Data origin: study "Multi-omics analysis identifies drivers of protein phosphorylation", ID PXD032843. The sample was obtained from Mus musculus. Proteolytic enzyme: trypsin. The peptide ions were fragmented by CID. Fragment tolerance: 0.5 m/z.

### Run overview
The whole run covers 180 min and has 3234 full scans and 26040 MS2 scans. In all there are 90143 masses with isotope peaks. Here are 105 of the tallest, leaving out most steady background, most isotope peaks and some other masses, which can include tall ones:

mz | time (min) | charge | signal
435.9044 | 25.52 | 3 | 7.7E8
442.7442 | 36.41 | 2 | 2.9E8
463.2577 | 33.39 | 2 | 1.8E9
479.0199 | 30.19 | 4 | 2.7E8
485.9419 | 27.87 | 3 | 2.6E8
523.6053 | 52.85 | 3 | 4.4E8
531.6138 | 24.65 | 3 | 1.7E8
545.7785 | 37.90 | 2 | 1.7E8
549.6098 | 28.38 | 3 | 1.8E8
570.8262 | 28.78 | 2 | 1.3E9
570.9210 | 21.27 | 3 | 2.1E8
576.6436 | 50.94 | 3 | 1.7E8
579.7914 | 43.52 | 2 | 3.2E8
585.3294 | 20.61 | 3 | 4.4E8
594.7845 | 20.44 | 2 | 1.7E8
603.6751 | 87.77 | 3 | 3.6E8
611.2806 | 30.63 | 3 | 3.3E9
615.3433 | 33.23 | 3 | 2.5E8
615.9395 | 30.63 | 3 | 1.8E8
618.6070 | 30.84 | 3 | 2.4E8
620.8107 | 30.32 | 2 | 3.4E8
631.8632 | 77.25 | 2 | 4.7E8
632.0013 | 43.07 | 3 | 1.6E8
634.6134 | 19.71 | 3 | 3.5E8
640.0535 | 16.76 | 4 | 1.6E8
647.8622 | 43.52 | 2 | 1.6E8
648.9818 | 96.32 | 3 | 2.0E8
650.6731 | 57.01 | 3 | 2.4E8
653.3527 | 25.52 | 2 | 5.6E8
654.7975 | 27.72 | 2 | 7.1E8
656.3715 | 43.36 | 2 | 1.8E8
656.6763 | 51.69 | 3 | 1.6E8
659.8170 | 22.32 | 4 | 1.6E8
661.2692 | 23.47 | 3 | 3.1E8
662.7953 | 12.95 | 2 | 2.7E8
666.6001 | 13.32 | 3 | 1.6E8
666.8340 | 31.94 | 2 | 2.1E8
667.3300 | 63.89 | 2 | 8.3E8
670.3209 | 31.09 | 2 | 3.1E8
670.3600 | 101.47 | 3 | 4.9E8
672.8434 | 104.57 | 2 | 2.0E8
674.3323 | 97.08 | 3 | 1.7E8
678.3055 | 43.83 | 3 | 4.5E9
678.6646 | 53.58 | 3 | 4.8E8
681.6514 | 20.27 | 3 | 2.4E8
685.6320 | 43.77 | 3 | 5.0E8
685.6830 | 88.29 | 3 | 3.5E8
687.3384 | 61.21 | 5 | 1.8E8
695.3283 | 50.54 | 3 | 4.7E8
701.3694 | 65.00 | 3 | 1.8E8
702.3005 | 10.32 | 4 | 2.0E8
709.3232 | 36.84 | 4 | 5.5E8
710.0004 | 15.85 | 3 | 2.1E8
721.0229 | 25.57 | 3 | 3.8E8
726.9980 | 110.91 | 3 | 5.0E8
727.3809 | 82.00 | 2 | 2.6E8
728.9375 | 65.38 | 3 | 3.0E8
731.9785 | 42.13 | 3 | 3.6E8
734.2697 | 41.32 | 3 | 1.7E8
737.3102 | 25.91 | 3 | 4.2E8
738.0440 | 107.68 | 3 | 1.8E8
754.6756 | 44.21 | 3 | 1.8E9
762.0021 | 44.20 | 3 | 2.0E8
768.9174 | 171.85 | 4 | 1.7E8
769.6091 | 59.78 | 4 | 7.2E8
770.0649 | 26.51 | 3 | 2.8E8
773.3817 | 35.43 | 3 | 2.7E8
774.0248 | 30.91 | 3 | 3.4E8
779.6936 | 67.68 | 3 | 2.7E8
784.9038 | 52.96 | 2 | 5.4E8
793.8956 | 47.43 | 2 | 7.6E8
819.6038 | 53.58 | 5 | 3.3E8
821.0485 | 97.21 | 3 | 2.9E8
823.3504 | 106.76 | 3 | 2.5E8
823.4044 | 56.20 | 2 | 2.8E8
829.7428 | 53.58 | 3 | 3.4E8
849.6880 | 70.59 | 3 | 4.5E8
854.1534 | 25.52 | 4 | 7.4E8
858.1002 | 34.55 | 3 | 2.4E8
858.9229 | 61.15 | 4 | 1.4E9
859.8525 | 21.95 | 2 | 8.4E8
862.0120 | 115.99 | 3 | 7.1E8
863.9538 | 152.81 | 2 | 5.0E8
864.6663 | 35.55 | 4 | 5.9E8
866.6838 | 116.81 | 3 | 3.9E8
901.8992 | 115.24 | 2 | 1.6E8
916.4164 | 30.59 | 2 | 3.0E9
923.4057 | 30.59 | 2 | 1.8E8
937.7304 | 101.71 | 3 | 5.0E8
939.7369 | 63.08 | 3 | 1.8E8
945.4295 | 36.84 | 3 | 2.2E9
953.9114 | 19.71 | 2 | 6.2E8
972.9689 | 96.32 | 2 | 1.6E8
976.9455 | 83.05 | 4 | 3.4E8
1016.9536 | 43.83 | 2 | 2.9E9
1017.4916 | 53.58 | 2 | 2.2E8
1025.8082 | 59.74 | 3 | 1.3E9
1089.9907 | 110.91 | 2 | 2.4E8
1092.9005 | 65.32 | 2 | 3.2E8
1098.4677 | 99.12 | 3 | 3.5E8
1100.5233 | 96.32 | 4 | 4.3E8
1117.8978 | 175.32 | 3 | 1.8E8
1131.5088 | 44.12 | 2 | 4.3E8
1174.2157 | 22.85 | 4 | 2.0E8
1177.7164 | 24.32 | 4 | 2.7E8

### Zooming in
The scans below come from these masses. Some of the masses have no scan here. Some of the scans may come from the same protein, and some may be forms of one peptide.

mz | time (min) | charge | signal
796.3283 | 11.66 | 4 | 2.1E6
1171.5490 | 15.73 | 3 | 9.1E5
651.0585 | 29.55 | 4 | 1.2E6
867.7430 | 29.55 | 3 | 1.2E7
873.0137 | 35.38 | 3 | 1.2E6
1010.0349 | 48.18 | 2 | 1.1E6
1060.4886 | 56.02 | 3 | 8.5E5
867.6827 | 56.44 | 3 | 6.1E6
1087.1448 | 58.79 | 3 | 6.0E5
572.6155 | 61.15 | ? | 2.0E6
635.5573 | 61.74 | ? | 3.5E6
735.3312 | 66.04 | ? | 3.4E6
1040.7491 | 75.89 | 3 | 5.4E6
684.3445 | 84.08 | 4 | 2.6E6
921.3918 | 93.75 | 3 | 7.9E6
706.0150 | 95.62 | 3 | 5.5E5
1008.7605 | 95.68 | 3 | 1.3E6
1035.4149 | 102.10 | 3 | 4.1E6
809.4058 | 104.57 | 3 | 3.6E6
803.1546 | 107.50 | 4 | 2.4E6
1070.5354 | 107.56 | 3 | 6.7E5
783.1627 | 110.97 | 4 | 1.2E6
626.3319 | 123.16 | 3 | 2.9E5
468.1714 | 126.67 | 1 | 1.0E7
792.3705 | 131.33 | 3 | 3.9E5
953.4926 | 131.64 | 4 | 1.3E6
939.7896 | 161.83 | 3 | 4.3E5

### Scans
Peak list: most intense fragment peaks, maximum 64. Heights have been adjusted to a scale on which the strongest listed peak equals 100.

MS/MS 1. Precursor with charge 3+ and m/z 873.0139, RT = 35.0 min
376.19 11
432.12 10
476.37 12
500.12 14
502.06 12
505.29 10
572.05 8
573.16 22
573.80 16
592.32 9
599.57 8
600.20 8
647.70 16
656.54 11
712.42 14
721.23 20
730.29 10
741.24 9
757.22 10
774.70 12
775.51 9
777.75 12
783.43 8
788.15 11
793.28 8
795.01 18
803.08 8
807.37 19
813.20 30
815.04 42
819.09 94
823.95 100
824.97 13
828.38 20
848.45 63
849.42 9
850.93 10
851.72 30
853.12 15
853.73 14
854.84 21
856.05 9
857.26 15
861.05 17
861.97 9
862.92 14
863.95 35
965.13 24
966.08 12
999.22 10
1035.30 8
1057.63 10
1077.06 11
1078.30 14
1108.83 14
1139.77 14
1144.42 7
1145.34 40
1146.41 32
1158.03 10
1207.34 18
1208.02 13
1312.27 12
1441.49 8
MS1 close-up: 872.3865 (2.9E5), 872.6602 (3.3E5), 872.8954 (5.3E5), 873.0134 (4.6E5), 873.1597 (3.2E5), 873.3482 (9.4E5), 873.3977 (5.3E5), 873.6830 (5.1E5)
Peak annotations: y4 at 432.12, y7 at 813.20, y9 at 999.22, y9^2 at 500.12, b6 at 965.13, b7 at 1078.30, b8 at 1207.34, b17^2 at 1158.03, y12-H3PO4^2 at 656.54, y13-H3PO4 at 1441.49, y13-H3PO4^2 at 721.23, y14-H3PO4^2 at 777.75, y16-H3PO4^2 at 862.92, b13-H3PO4^2 at 853.73, b17-H3PO4^2 at 1108.83, b18-H3PO4^2 at 1144.42, b6 iso1 at 966.08
Candidate sequences:
* (+229.16)-EM(+15.99)C(+57.02)EGLLEES(+79.97)DGEDEHEAGR	99%
Protein: Ribosome biogenesis protein NOP53 (Nop53, Q8BK35)

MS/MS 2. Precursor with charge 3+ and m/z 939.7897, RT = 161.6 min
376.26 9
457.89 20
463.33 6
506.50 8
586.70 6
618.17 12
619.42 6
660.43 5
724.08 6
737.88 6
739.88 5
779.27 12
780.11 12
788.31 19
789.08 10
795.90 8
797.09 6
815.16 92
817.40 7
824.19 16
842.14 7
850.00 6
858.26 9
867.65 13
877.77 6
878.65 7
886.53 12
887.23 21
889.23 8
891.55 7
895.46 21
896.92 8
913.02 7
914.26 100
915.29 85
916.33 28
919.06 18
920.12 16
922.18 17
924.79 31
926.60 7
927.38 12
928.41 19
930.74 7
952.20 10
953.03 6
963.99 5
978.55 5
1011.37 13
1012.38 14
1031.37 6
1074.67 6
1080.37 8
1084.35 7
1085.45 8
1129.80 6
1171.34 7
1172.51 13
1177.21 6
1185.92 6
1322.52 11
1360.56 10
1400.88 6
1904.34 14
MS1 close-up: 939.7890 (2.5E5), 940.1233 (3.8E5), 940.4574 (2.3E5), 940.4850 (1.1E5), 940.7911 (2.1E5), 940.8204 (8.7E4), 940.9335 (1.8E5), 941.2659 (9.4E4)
Peak annotations: y5 at 618.17, y7 at 817.40, y8 at 914.26, y8^2 at 457.89, y10 at 1084.35, y11 at 1171.34, b13^2 at 737.88, b14^2 at 788.31, b15^2 at 824.19, b16^2 at 867.65, b25^2 at 1322.52, b14-H2O^2 at 779.27, b15-H2O^2 at 815.16, b16-H2O^2 at 858.26, b22-H3PO4^2 at 1080.37, b17-H2O^2 or b17-NH3^2 at 887.23, y17-H2O^2 or b17^2 at 895.46, b18^2 or b19-H3PO4^2 at 952.20
Candidate sequences:
* (+42.01)-ATESS(+79.97)PLTTHVLDTASGLPAQGLC(+57.02)LR	60%
* (+42.01)-ATES(+79.97)SPLTTHVLDTASGLPAQGLC(+57.02)LR	15%
* (+42.01)-AT(+79.97)ESSPLTTHVLDTASGLPAQGLC(+57.02)LR	5%
Protein: 5-hydroxyisourate hydrolase (Urah, Q9CRB3)

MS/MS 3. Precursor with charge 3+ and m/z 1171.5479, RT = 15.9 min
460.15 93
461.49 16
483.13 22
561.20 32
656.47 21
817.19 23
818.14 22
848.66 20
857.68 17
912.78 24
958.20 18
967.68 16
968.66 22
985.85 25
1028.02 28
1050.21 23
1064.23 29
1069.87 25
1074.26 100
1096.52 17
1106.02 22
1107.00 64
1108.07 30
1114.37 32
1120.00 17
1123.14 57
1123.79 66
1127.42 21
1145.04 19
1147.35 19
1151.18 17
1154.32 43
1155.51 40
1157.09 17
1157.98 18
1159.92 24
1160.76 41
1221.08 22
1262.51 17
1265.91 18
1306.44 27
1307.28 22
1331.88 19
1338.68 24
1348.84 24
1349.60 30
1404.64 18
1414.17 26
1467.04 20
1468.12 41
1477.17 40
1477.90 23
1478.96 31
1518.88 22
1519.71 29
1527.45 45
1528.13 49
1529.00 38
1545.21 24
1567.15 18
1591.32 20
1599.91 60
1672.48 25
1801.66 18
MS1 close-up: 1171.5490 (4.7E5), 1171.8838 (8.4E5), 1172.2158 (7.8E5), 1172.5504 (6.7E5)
Peak annotations: y4 at 460.15, y5 at 561.20, y7 at 817.19, y14^2 at 857.68, y16^2 at 985.85, y24^2 at 1467.04, b20^2 at 1348.84, b22^2 at 1477.17, b23^2 at 1527.45, b3-H3PO4 at 483.13
Candidate sequences:
* (+229.16)-SPS(+79.97)PPQQQQQQQQQQQQQQQQQTPGMR	75%
* (+229.16)-S(+79.97)PSPPQQQQQQQQQQQQQQQQQTPGMR	10%
Protein: Rho GTPase-activating protein 17 (Arhgap17, Q3UIA2)

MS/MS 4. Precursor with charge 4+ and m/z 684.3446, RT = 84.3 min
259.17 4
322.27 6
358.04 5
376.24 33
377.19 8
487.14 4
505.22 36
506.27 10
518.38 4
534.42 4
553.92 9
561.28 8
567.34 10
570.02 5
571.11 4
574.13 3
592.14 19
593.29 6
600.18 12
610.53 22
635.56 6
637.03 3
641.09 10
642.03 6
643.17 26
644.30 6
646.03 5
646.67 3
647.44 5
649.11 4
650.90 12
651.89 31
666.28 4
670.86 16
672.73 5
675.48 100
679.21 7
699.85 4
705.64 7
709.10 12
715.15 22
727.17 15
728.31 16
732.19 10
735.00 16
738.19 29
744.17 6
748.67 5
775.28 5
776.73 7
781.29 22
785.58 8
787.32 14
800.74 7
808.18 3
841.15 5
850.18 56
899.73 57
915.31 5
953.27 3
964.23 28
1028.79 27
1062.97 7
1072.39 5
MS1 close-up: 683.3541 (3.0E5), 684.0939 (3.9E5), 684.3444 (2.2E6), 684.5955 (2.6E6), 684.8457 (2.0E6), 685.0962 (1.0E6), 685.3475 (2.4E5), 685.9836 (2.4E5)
Peak annotations: y1 at 376.24, y2 at 505.22, y3 at 592.14, b8^2 at 735.00, b9^2 at 785.58, b10^2 at 850.18, b11^2 at 899.73, b13^2 at 1028.79, y2-H2O at 487.14, b10-H3PO4^2 at 800.74, b12^2 or b6-H2O at 964.23, y1 iso1 at 377.19, y2 iso1 at 506.27, y3 iso1 at 593.29
Candidate sequences:
* (+229.16)-IDEIS(+79.97)DK(+229.16)ETEVEESSEK(+229.16)	80%
* (+229.16)-IDEISDK(+229.16)ET(+79.97)EVEESSEK(+229.16)	15%
Protein: Formin-binding protein 4 (Fnbp4, Q6ZQ03)

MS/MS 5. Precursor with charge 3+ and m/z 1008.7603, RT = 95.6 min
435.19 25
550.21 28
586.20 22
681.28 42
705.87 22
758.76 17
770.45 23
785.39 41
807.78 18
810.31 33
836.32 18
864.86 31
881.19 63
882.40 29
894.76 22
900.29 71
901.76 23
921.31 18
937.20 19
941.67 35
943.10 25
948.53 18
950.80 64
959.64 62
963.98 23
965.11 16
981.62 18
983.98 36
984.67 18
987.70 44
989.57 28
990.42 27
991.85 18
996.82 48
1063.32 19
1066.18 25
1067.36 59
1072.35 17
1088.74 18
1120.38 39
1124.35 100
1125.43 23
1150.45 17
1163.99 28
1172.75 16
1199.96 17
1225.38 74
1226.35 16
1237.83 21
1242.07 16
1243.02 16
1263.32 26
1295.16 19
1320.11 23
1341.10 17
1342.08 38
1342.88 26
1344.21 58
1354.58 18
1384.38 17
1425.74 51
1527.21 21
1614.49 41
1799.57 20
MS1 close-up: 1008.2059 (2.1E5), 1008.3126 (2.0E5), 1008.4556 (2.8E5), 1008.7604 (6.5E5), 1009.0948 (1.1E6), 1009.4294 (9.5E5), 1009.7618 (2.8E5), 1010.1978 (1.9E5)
Peak annotations: y3 at 435.19, y4 at 550.21, y5 at 681.28, y6 at 810.31, y7 at 881.19, y9 at 1067.36, y10 at 1124.35, y11 at 1225.38, y14^2 at 705.87, y15^2 at 770.45, y21^2 at 1120.38, b3 at 586.20, b5 at 785.39, b10 at 1384.38, b12 at 1614.49, b13^2 at 836.32, b14^2 at 864.86, b15 at 1799.57, b16^2 at 950.80, b19^2 at 1072.35, b21^2 at 1172.75, b22^2 at 1237.83, b25^2 at 1425.74, b16-H3PO4^2 at 901.76, b24-H3PO4^2 at 1320.11, b15^2 or b6 at 900.29, y20^2 or b19-H2O^2 at 1063.32, y10 iso1 at 1125.43, y11 iso1 at 1226.35
Candidate sequences:
* (+229.16)-VQEAQDSDS(+79.97)DTEGGATGGEAEMDFLR	55%
* (+229.16)-VQEAQDS(+79.97)DSDTEGGATGGEAEMDFLR	25%
* (+229.16)-VQEAQDSDSDT(+79.97)EGGATGGEAEMDFLR	15%
Protein: NAD-dependent protein deacetylase sirtuin-2 (Sirt2, Q8VDQ8)

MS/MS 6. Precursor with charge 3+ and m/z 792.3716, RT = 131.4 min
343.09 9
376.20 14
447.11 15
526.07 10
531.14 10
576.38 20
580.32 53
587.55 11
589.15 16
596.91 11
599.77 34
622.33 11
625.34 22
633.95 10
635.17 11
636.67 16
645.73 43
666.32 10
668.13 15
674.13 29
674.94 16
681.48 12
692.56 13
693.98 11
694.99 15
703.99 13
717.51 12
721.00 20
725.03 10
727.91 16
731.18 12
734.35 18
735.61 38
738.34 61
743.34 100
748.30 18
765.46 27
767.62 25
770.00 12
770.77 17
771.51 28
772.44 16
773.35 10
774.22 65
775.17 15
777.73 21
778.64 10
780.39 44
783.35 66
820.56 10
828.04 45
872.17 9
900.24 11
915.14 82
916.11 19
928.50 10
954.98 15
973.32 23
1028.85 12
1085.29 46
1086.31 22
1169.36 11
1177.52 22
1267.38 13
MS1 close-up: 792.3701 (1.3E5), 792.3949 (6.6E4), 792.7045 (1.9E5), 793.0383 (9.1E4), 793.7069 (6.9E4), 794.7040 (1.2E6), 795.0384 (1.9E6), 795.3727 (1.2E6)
Peak annotations: y5 at 668.13, y6 at 828.04, y7 at 915.14, y9 at 1085.29, y10^2 at 599.77, y11^2 at 692.56, y12^2 at 743.34, b1 at 343.09, b8 at 1177.52, b9^2 at 645.73, b10^2 at 674.13, b12^2 at 774.22, b15^2 at 954.98, b6-H2O at 872.17, b7-H2O at 973.32, b9-H3PO4^2 at 596.91, b10-H3PO4^2 at 625.34, y7 iso1 at 916.11, y9 iso1 at 1086.31
Candidate sequences:
* (+229.16)-LPEGS(+79.97)PTWLGISC(+57.02)NSYER	95%
Protein: NGFI-A-binding protein 1 (Nab1, Q61122)

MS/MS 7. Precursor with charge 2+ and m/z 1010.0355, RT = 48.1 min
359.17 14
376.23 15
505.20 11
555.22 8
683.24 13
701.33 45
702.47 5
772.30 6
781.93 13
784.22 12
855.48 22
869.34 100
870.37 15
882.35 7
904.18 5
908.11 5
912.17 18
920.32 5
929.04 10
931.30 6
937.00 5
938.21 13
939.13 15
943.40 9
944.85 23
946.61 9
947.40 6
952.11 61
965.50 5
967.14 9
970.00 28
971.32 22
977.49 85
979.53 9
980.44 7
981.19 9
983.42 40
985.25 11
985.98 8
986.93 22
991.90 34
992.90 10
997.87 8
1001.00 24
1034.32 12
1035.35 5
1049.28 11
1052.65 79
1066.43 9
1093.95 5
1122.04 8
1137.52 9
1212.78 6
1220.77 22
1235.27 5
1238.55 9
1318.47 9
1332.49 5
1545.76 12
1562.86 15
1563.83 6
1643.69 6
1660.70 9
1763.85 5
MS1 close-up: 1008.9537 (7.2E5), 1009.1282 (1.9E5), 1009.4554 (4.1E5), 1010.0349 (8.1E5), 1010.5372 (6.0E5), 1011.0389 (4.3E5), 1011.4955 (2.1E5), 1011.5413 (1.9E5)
Peak annotations: y1 at 376.23, y2 at 505.20, y4 at 701.33, y5 at 772.30, y6 at 869.34, y13 at 1660.70, b1 at 359.17, b3 at 555.22, b4 at 683.24, b5 at 784.22, b6 at 855.48, b7 at 983.42, b10 at 1318.47, y8-H3PO4 at 1066.43, y9-H3PO4 at 1137.52, y10-H3PO4 at 1238.55, y13-H3PO4 at 1562.86, y13-H3PO4^2 at 781.93, b7-H2O at 965.50, b8-H3PO4 at 1052.65, b13-H3PO4 at 1545.76, p-H2O^2 at 1001.00, y4 iso1 at 702.47, y6 iso1 at 870.37
Candidate sequences:
* (+229.16)-EPVQTAQS(+79.97)PAPVEK(+229.16)	99%
Protein: SR-related and CTD-associated factor 8 (Scaf8, Q6DID3)

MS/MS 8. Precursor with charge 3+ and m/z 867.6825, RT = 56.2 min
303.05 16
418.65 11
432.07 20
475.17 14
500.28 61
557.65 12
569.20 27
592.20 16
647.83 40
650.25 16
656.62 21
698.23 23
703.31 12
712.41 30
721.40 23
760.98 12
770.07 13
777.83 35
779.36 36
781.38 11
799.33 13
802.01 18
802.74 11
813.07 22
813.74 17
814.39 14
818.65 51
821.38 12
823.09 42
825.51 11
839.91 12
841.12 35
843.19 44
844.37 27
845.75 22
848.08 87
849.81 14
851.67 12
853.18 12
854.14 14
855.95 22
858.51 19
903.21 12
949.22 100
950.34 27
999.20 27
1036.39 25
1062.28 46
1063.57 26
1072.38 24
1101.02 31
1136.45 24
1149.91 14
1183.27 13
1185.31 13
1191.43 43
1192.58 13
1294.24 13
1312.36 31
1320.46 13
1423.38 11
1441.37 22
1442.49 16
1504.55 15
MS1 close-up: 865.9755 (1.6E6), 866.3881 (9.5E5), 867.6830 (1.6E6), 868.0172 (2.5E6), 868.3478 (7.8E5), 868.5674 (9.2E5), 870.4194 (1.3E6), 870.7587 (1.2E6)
Compared with scan 1, this peptide measures about 15.99 Da lighter. Recurring here: scan 1's y4, y7, y9 and y9^2. Moved by the same mass, divided by the ion's charge: that scan's b6 to 949.22, b7 to 1062.28, b8 to 1191.43, b17^2 to 1149.91.
Peak annotations: y3 at 303.05, y4 at 432.07, y5 at 569.20, y6 at 698.23, y7 at 813.07, y9 at 999.20, y9^2 at 500.28, y10^2 at 557.65, y13^2 at 770.07, b3 at 650.25, b4 at 779.36, b6 at 949.22, b7 at 1062.28, b8 at 1191.43, b9 at 1320.46, b11^2 at 802.01, b17^2 at 1149.91, b18^2 at 1185.31, y11-H3PO4 at 1183.27, y11-H3PO4^2 at 592.20, y12-H3PO4^2 at 656.62, y13-H3PO4 at 1441.37, y13-H3PO4^2 at 721.40, y14-H3PO4^2 at 777.83, b11-H3PO4 at 1504.55, b12-H3PO4^2 at 781.38, b12-H2O^2 at 821.38, b13-H3PO4^2 at 845.75, b16-H3PO4^2 at 1036.39, b17-H3PO4^2 at 1101.02, b18-H3PO4^2 at 1136.45, b6 iso1 at 950.34, b8 iso1 at 1192.58, y13-H3PO4 iso1 at 1442.49
Candidate sequences:
* (+229.16)-EMC(+57.02)EGLLEES(+79.97)DGEDEHEAGR	99%
Protein: Ribosome biogenesis protein NOP53 (Nop53, Q8BK35)

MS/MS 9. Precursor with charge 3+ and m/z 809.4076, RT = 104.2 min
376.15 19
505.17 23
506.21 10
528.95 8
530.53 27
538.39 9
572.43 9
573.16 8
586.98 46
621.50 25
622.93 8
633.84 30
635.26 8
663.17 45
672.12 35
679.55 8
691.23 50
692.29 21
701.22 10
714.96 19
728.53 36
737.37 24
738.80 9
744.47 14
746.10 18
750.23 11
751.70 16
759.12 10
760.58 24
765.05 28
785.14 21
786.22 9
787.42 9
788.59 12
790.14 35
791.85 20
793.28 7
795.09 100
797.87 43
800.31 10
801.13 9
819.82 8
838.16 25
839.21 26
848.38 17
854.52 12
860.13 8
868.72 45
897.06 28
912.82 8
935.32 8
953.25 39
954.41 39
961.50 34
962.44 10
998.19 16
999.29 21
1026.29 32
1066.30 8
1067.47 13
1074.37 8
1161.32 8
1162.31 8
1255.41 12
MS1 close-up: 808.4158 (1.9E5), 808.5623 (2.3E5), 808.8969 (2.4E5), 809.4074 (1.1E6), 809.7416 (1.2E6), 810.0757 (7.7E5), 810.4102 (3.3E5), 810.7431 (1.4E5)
Peak annotations: y1 at 376.15, y2 at 505.17, y4 at 691.23, y5 at 838.16, y6 at 953.25, y7 at 1066.30, y12^2 at 790.14, b5 at 848.38, b8^2 at 586.98, b11^2 at 737.37, b12^2 at 795.09, b13^2 at 868.72, b14^2 at 897.06, b15^2 at 961.50, b16^2 at 1026.29, y6-H2O at 935.32, b5-H3PO4 at 750.23, b8-H3PO4 at 1074.37, b13-H3PO4^2 at 819.82, y2 iso1 at 506.21, y4 iso1 at 692.29
Candidate sequences:
* (+229.16)-LHS(+79.97)SNPNLSTLDFGEEK(+229.16)	70%
* (+229.16)-LHSS(+79.97)NPNLSTLDFGEEK(+229.16)	20%
* (+229.16)-LHSSNPNLS(+79.97)TLDFGEEK(+229.16)	5%
Protein: Oxysterol-binding protein-related protein 3 (Osbpl3, Q9DBS9)

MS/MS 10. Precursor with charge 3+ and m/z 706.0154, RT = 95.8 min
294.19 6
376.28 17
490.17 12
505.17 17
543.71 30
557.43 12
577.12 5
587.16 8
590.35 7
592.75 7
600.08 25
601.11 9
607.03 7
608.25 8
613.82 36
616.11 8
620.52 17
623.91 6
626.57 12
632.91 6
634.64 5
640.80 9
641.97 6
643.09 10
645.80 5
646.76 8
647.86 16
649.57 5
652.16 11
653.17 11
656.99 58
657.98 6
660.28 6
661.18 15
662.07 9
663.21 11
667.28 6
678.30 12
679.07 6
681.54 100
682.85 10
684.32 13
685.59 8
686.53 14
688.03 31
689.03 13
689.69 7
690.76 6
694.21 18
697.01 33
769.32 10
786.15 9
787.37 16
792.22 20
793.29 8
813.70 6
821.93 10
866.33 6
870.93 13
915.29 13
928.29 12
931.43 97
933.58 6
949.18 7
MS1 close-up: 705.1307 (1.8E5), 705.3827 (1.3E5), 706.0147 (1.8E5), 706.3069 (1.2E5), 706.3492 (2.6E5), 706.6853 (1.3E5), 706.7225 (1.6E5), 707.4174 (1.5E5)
Peak annotations: y1 at 376.28, y2 at 505.17, y5 at 792.22, y12^2 at 813.70, b2 at 490.17, b3 at 587.16, b5 at 787.37, b6 at 915.29, b9^2 at 663.21, y4-NH3 at 660.28, b5-H2O at 769.32, b8-H3PO4^2 at 557.43, b9-H3PO4^2 at 613.82, b13-H3PO4^2 at 821.93, y5 iso1 at 793.29
Candidate sequences:
* (+229.16)-M(+15.99)LPSLQES(+79.97)LDGDEK(+229.16)	98%
Protein: Protein Njmu-R1 (Q9CYI0)

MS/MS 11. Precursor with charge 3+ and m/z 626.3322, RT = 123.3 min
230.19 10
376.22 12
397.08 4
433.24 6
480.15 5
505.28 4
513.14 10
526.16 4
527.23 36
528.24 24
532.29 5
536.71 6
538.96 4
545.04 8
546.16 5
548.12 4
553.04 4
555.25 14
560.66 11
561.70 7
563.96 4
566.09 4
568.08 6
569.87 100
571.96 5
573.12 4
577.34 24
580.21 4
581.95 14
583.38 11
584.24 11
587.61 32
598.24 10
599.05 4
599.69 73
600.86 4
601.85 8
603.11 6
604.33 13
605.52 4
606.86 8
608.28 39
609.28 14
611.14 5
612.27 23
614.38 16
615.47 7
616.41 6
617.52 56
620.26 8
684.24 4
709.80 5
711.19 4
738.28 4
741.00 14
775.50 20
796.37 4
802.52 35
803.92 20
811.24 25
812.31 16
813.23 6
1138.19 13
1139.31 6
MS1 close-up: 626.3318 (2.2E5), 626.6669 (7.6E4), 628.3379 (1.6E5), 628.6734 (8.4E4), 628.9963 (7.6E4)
Peak annotations: none
Candidate sequences: unknown

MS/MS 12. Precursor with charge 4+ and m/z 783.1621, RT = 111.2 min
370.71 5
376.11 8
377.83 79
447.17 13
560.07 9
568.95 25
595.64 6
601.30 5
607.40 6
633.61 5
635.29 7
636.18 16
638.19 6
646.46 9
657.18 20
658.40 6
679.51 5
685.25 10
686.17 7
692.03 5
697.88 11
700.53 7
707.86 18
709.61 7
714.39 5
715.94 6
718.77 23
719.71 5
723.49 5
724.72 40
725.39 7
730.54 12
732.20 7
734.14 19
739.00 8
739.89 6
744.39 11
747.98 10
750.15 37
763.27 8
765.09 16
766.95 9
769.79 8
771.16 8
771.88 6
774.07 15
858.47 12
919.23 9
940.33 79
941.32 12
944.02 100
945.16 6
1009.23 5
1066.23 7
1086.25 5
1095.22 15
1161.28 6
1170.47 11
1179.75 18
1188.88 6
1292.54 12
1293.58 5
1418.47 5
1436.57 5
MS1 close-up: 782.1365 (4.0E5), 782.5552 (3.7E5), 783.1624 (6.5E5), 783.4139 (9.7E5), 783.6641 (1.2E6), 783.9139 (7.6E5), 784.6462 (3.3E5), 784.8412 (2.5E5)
Peak annotations: y1 at 376.11, y2 at 447.17, y5^2 at 377.83, y9^2 at 568.95, y11^2 at 707.86, y15^2 at 919.23, b5 at 714.39, b7 at 940.33, b11 at 1292.54, b15^2 at 858.47, b4 or y4 at 657.18, b7 iso1 at 941.32, b11 iso1 at 1293.58
Candidate sequences:
* (+229.16)-LGEQGPEPGPTPPQTPT(+79.97)PPSTPPLAK(+229.16)	75%
* (+229.16)-LGEQGPEPGPTPPQTPTPPST(+79.97)PPLAK(+229.16)	10%
Protein: Rho GTPase-activating protein 17 (Arhgap17, Q3UIA2)

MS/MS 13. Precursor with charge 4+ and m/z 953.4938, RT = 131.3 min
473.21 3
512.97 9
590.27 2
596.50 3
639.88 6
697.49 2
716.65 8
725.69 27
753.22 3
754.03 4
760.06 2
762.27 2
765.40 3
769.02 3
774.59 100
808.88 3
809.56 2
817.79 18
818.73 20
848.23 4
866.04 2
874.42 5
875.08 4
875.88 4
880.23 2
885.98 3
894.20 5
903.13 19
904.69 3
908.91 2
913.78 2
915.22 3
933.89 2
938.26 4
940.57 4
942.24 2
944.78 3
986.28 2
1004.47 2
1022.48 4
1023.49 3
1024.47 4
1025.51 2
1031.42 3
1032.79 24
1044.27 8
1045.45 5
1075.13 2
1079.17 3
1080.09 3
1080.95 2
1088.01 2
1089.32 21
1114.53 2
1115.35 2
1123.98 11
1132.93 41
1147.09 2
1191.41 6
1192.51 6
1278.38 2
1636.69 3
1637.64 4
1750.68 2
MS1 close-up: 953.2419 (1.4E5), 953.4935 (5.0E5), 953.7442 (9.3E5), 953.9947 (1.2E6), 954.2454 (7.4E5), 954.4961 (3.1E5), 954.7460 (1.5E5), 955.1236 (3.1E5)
Peak annotations: y2 at 473.21, y5 at 1024.47, y5^2 at 512.97, y10^2 at 774.59, y11^2 at 817.79, y13^2 at 903.13, y15^2 at 1031.42, y16^2 at 1088.01, b8 at 848.23, b10 at 1044.27, b16 at 1636.69, b16^2 at 818.73, b20^2 at 1032.79, b21^2 at 1089.32, b22^2 at 1132.93, y11-H3PO4^2 at 769.02, y16^3 or y9^2 at 725.69, y5 iso1 at 1025.51, b10 iso1 at 1045.45, b16 iso1 at 1637.64
Candidate sequences:
* (+229.16)-ADSSSGGGPVFSSTGILEQGLSPGDSS(+79.97)PPK(+229.16)PK(+229.16)	70%
* (+229.16)-ADSSSGGGPVFSSTGILEQGLSPGDS(+79.97)SPPK(+229.16)PK(+229.16)	25%
Protein: Rho GTPase-activating protein 17 (Arhgap17, Q3UIA2)

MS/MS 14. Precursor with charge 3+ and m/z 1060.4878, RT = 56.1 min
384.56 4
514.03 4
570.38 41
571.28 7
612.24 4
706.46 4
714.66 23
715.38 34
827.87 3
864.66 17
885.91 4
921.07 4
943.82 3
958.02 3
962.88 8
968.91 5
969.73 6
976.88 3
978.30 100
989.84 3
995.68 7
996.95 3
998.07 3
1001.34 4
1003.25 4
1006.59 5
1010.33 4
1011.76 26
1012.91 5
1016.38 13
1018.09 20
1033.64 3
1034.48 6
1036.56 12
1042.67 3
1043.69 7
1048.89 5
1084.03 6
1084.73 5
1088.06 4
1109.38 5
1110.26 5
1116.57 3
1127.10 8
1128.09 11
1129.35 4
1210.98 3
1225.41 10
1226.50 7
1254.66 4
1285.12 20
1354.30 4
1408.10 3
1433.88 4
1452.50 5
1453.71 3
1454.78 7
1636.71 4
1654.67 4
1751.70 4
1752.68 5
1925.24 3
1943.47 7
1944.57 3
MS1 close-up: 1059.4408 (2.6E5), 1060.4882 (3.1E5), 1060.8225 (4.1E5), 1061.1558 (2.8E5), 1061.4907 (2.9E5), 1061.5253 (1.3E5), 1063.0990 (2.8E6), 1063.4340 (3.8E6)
Peak annotations: y10^2 at 570.38, y11 at 1254.66, y13^2 at 714.66, y16^2 at 864.66, y17^2 at 921.07, y19^2 at 978.30, y21^2 at 1084.03, b9 at 1225.41, b12 at 1452.50, b14 at 1636.71, b15 at 1751.70, b18-H2O^2 at 1011.76, b9 iso1 at 1226.50, b15 iso1 at 1752.68
Candidate sequences:
* (+229.16)-QSS(+79.97)GEQSPDGGLPSDSSDGQGERPLNLR	40%
* (+229.16)-QSSGEQS(+79.97)PDGGLPSDSSDGQGERPLNLR	30%
* (+229.16)-QS(+79.97)SGEQSPDGGLPSDSSDGQGERPLNLR	30%
Protein: NGFI-A-binding protein 1 (Nab1, Q61122)

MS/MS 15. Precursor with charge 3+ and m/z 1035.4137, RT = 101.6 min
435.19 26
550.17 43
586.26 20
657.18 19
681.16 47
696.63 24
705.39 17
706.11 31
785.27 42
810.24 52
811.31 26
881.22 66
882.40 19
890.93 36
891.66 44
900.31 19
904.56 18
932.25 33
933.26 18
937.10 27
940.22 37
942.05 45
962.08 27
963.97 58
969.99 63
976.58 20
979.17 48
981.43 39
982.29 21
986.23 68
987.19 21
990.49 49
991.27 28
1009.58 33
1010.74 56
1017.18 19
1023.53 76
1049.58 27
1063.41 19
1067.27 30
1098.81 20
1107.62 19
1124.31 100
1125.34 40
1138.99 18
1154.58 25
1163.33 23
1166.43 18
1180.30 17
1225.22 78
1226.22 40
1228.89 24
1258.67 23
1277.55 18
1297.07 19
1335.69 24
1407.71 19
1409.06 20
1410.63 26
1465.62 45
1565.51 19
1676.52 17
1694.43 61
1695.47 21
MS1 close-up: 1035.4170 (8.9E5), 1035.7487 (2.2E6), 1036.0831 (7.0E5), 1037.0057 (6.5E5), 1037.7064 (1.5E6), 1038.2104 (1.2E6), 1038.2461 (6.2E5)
Peak annotations: y3 at 435.19, y4 at 550.17, y5 at 681.16, y6 at 810.24, y7 at 881.22, y10 at 1124.31, y11 at 1225.22, y14^2 at 706.11, y18^2 at 962.08, b3 at 586.26, b4 at 657.18, b5 at 785.27, b6 at 900.31, b11 at 1565.51, b12 at 1694.43, b14^2 at 904.56, b15^2 at 940.22, b16^2 at 990.49, b23^2 at 1335.69, b24^2 at 1409.06, b25^2 at 1465.62, y14-H2O^2 at 696.63, b12-H2O at 1676.52, b15-H3PO4^2 at 891.66, b16-H3PO4^2 at 942.05, b19-H3PO4^2 at 1063.41, b20-H3PO4^2 at 1098.81, b20-H2O^2 at 1138.99, b21-H3PO4^2 at 1163.33, b22-H3PO4^2 at 1228.89, b7 or y9 at 1067.27, y6 iso1 at 811.31, y7 iso1 at 882.40, y10 iso1 at 1125.34, y11 iso1 at 1226.22, b12 iso1 at 1695.47
Candidate sequences:
* (+229.16)-VQEAQDS(+79.97)DS(+79.97)DTEGGATGGEAEMDFLR	60%
* (+229.16)-VQEAQDS(+79.97)DSDT(+79.97)EGGATGGEAEMDFLR	20%
* (+229.16)-VQEAQDSDS(+79.97)DT(+79.97)EGGATGGEAEMDFLR	20%
Protein: NAD-dependent protein deacetylase sirtuin-2 (Sirt2, Q8VDQ8)

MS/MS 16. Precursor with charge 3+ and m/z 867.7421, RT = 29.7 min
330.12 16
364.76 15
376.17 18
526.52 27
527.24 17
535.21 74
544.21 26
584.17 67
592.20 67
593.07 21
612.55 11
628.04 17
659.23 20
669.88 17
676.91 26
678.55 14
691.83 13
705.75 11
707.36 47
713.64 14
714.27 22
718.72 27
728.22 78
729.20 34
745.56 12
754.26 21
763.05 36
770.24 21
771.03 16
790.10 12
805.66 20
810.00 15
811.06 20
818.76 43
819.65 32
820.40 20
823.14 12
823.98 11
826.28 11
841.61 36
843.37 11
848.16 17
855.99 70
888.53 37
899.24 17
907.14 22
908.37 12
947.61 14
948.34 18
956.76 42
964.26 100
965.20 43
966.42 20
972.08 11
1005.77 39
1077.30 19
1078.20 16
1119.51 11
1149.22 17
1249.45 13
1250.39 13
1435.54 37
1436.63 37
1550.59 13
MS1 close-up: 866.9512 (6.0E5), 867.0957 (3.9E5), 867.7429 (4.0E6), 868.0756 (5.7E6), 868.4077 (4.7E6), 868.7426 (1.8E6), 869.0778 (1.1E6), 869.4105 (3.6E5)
Peak annotations: y1 at 376.17, y3 at 592.20, y4 at 707.36, y6 at 907.14, y7 at 964.26, y8 at 1077.30, y10 at 1249.45, y12 at 1435.54, y15^2 at 888.53, y16^2 at 972.08, b3 at 544.21, b4 at 659.23, b4^2 at 330.12, b5 at 826.28, b7^2 at 526.52, b8^2 at 584.17, b10^2 at 676.91, b12^2 at 763.05, b14^2 at 848.16, b16^2 at 948.34, b17^2 at 1005.77, b5-H3PO4 at 728.22, b5-H3PO4^2 at 364.76, b10-H3PO4^2 at 628.04, b11-H3PO4^2 at 678.55, b12-H3PO4^2 at 713.64, b13-H3PO4^2 at 770.24, b17-H3PO4^2 at 956.76, y3 iso1 at 593.07, b5-H3PO4 iso1 at 729.20, y7 iso1 at 965.20, y8 iso1 at 1078.20, y12 iso1 at 1436.63
Candidate sequences:
* (+229.16)-TGRDS(+79.97)PENGETAIGAEDSEK(+229.16)	98%
Protein: Formin-binding protein 4 (Fnbp4, Q6ZQ03)

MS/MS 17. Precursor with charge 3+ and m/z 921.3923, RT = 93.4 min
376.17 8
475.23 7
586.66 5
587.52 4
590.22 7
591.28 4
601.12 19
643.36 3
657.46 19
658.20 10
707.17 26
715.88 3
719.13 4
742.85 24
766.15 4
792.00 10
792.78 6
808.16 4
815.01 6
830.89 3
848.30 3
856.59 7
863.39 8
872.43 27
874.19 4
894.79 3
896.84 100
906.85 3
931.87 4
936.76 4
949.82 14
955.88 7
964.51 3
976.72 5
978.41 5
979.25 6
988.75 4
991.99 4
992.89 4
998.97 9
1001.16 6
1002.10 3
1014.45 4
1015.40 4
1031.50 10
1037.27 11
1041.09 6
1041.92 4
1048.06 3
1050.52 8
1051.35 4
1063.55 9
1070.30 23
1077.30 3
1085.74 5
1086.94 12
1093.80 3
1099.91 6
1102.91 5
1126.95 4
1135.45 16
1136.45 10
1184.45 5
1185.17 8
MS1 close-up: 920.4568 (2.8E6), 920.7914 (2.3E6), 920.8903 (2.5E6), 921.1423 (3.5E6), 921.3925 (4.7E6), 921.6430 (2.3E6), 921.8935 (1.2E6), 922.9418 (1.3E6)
Peak annotations: none
Candidate sequences: unidentified

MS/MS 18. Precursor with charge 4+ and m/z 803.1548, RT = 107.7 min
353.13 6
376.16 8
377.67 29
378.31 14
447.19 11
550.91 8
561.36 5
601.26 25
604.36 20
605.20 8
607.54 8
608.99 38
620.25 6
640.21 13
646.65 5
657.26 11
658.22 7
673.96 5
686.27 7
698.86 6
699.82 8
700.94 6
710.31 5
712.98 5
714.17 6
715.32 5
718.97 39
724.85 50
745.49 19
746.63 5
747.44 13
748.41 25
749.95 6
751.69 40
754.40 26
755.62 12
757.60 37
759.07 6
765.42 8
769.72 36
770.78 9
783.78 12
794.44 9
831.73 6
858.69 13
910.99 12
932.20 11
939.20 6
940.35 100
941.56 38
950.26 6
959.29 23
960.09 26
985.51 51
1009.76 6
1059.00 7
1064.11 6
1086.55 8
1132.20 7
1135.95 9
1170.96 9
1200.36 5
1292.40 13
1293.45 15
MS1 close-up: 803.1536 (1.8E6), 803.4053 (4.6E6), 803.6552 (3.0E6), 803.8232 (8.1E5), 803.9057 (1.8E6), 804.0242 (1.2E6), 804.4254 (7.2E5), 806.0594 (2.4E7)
Peak annotations: y1 at 376.16, y2 at 447.19, y5 at 754.40, y5^2 at 377.67, y9^2 at 608.99, y14^2 at 910.99, y15^2 at 959.29, y19^2 at 1135.95, b5 at 714.17, b7 at 940.35, b15^2 at 858.69, y11-H3PO4^2 at 698.86, y19-H3PO4^2 at 1086.55, b6-NH3 at 794.44, b4-NH3 or y4-NH3 at 640.21, y4 or b4 at 657.26, b11 or y23-H3PO4^2 at 1292.40
Candidate sequences:
* (+229.16)-LGEQGPEPGPTPPQTPT(+79.97)PPST(+79.97)PPLAK(+229.16)	45%
* (+229.16)-LGEQGPEPGPTPPQTPT(+79.97)PPS(+79.97)TPPLAK(+229.16)	20%
* (+229.16)-LGEQGPEPGPTPPQT(+79.97)PTPPST(+79.97)PPLAK(+229.16)	15%
* (+229.16)-LGEQGPEPGPTPPQT(+79.97)PTPPS(+79.97)TPPLAK(+229.16)	5%
Protein: Rho GTPase-activating protein 17 (Arhgap17, Q3UIA2)

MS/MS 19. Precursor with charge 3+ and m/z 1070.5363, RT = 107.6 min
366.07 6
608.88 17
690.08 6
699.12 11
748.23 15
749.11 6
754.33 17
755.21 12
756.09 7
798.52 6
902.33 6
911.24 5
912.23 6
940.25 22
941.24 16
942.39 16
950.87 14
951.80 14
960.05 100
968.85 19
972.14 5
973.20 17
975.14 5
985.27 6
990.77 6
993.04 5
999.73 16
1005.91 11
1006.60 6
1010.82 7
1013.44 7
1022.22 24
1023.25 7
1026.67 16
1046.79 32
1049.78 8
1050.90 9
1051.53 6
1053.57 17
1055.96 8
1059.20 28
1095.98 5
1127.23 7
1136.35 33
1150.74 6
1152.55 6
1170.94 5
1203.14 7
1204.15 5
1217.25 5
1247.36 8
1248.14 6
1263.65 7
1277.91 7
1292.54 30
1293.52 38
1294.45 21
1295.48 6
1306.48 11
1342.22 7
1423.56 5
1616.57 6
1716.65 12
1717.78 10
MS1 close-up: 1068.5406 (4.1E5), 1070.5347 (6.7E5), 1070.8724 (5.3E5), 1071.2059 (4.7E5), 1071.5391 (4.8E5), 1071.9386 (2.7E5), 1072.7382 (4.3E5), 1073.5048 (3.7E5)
Peak annotations: y5 at 754.33, y7 at 1022.22, y9^2 at 608.88, y11^2 at 748.23, b7 at 940.25, b11 at 1292.54, y10^2 or y11-H3PO4^2 at 699.12, y15-NH3^2 or y15-H2O^2 at 950.87, b7 iso1 at 941.24, y7 iso1 at 1023.25
Candidate sequences:
* (+229.16)-LGEQGPEPGPTPPQTPT(+79.97)PPST(+79.97)PPLAK(+229.16)	40%
* (+229.16)-LGEQGPEPGPTPPQT(+79.97)PTPPST(+79.97)PPLAK(+229.16)	15%
* (+229.16)-LGEQGPEPGPTPPQT(+79.97)PT(+79.97)PPSTPPLAK(+229.16)	10%
* (+229.16)-LGEQGPEPGPTPPQTPT(+79.97)PPS(+79.97)TPPLAK(+229.16)	10%
Protein: Rho GTPase-activating protein 17 (Arhgap17, Q3UIA2), if the peptide is right

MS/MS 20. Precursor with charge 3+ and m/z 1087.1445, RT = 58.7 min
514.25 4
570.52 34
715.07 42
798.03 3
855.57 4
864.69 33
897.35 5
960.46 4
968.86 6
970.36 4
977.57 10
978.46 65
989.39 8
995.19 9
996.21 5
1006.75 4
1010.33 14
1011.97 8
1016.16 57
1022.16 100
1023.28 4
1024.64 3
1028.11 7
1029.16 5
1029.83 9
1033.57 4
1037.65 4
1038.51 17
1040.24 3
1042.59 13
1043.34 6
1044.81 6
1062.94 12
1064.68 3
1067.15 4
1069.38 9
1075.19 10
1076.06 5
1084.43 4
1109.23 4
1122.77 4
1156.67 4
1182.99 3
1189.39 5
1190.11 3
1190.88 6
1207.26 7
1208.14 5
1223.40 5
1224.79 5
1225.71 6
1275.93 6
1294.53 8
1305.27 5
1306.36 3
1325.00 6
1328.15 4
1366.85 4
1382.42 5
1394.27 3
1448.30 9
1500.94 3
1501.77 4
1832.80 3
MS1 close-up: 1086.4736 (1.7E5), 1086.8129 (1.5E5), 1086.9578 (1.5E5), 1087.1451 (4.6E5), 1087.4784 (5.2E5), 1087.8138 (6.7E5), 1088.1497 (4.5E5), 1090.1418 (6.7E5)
Peak annotations: y7 at 897.35, y10^2 at 570.52, y13^2 at 715.07, y19^2 at 978.46, b9 at 1305.27, y9-H2O at 1064.68, b3-H3PO4 at 514.25, b18-H3PO4^2 at 1011.97, y16^2 or y24^3 at 864.69, b7-H3PO4 or b17-NH3^2 at 995.19, y21-H2O^2 or b7-H2O at 1075.19, b9 iso1 at 1306.36
Candidate sequences:
* (+229.16)-QSS(+79.97)GEQS(+79.97)PDGGLPSDSSDGQGERPLNLR	40%
* (+229.16)-QS(+79.97)SGEQS(+79.97)PDGGLPSDSSDGQGERPLNLR	30%
* (+229.16)-QS(+79.97)S(+79.97)GEQSPDGGLPSDSSDGQGERPLNLR	5%
Protein: NGFI-A-binding protein 1 (Nab1, Q61122), if the peptide is right

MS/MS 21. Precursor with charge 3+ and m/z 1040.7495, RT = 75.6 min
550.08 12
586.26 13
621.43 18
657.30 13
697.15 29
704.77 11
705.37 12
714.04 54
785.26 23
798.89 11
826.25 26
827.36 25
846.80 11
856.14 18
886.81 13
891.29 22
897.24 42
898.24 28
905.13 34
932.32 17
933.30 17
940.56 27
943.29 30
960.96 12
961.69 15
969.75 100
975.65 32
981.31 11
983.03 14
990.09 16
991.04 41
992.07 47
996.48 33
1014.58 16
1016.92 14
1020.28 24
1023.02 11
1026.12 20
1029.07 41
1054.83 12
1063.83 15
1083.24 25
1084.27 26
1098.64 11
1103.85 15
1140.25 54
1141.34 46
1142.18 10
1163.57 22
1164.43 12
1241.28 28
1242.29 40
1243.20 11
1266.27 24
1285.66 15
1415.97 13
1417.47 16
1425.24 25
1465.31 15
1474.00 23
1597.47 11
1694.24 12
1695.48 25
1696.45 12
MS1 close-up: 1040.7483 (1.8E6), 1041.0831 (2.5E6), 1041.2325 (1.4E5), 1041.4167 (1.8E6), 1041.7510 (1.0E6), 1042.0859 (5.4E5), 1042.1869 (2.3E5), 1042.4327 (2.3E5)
Peak annotations: y4 at 550.08, y5 at 697.15, y6 at 826.25, y7 at 897.24, y8 at 1026.12, y9 at 1083.24, y10 at 1140.25, y11 at 1241.28, y14^2 at 714.04, y18^2 at 969.75, b3 at 586.26, b4 at 657.30, b5 at 785.26, b12 at 1694.24, b14^2 at 905.13, b15^2 at 940.56, b16^2 at 991.04, b22^2 at 1285.66, b8-H3PO4 at 1084.27, b15-H3PO4^2 at 891.29, b21-H3PO4^2 at 1163.57, y7 iso1 at 898.24, y10 iso1 at 1141.34
Candidate sequences:
* (+229.16)-VQEAQDS(+79.97)DS(+79.97)DTEGGATGGEAEM(+15.99)DFLR	45%
* (+229.16)-VQEAQDS(+79.97)DSDT(+79.97)EGGATGGEAEM(+15.99)DFLR	25%
* (+229.16)-VQEAQDSDS(+79.97)DT(+79.97)EGGATGGEAEM(+15.99)DFLR	25%
Protein: NAD-dependent protein deacetylase sirtuin-2 (Sirt2, Q8VDQ8)

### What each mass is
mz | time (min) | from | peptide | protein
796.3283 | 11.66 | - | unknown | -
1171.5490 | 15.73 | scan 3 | (+229.16)-SPS(+79.97)PPQQQQQQQQQQQQQQQQQTPGMR (site uncertain) | Arhgap17
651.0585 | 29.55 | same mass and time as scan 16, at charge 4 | (+229.16)-TGRDS(+79.97)PENGETAIGAEDSEK(+229.16) | Fnbp4
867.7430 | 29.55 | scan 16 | (+229.16)-TGRDS(+79.97)PENGETAIGAEDSEK(+229.16) | Fnbp4
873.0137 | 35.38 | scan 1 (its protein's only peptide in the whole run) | (+229.16)-EM(+15.99)C(+57.02)EGLLEES(+79.97)DGEDEHEAGR | Nop53 (rests on one peptide)
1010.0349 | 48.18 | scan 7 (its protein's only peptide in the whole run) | (+229.16)-EPVQTAQS(+79.97)PAPVEK(+229.16) | Scaf8 (rests on one peptide)
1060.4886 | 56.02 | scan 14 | (+229.16)-QSS(+79.97)GEQSPDGGLPSDSSDGQGERPLNLR (site uncertain) | Nab1
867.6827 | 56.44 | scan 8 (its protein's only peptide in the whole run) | (+229.16)-EMC(+57.02)EGLLEES(+79.97)DGEDEHEAGR | Nop53 (rests on one peptide)
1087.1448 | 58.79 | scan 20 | (+229.16)-QSS(+79.97)GEQS(+79.97)PDGGLPSDSSDGQGERPLNLR (only a guess) | Nab1, if the peptide is right
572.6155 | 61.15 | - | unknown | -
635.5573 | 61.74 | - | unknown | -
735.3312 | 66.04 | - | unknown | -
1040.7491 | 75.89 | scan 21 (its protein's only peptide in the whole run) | (+229.16)-VQEAQDS(+79.97)DS(+79.97)DTEGGATGGEAEM(+15.99)DFLR (site uncertain) | Sirt2 (rests on one peptide)
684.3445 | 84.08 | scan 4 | (+229.16)-IDEIS(+79.97)DK(+229.16)ETEVEESSEK(+229.16) (site uncertain) | Fnbp4
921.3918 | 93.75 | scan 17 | unknown | -
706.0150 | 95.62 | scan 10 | (+229.16)-M(+15.99)LPSLQES(+79.97)LDGDEK(+229.16) | Protein Njmu-R1 (Q9CYI0)
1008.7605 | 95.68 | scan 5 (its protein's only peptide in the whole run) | (+229.16)-VQEAQDSDS(+79.97)DTEGGATGGEAEMDFLR (site uncertain) | Sirt2 (rests on one peptide)
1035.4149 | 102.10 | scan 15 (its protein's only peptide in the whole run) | (+229.16)-VQEAQDS(+79.97)DS(+79.97)DTEGGATGGEAEMDFLR (site uncertain) | Sirt2 (rests on one peptide)
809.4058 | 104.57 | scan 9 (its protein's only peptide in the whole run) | (+229.16)-LHS(+79.97)SNPNLSTLDFGEEK(+229.16) (site uncertain) | Osbpl3 (rests on one peptide)
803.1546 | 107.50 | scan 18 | (+229.16)-LGEQGPEPGPTPPQTPT(+79.97)PPST(+79.97)PPLAK(+229.16) (site uncertain) | Arhgap17
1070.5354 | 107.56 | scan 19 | (+229.16)-LGEQGPEPGPTPPQTPT(+79.97)PPST(+79.97)PPLAK(+229.16) (only a guess) | Arhgap17, if the peptide is right
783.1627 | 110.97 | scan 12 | (+229.16)-LGEQGPEPGPTPPQTPT(+79.97)PPSTPPLAK(+229.16) (site uncertain) | Arhgap17
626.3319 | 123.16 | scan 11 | unknown | -
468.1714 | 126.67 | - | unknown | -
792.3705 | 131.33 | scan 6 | (+229.16)-LPEGS(+79.97)PTWLGISC(+57.02)NSYER | Nab1
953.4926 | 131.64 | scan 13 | (+229.16)-ADSSSGGGPVFSSTGILEQGLSPGDSS(+79.97)PPK(+229.16)PK(+229.16) (site uncertain) | Arhgap17
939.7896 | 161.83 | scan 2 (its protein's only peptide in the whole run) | (+42.01)-ATESS(+79.97)PLTTHVLDTASGLPAQGLC(+57.02)LR (site uncertain) | Urah (rests on one peptide)

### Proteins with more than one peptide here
- Scans 3, 12, 13 and 18: 3 peptides of Rho GTPase-activating protein 17 (Arhgap17, Q3UIA2). These scans cover residues 549-580, 669-695 and 720-745 of its 846 residues. Scan 19 may belong here too.
- Scans 4 and 16: 2 peptides of Formin-binding protein 4 (Fnbp4, Q6ZQ03). These scans cover residues 483-519 of its 1031 residues.
- Scans 6 and 14: 2 peptides of NGFI-A-binding protein 1 (Nab1, Q61122). These scans cover residues 99-116 and 399-426 of its 486 residues. Scan 20 may belong here too.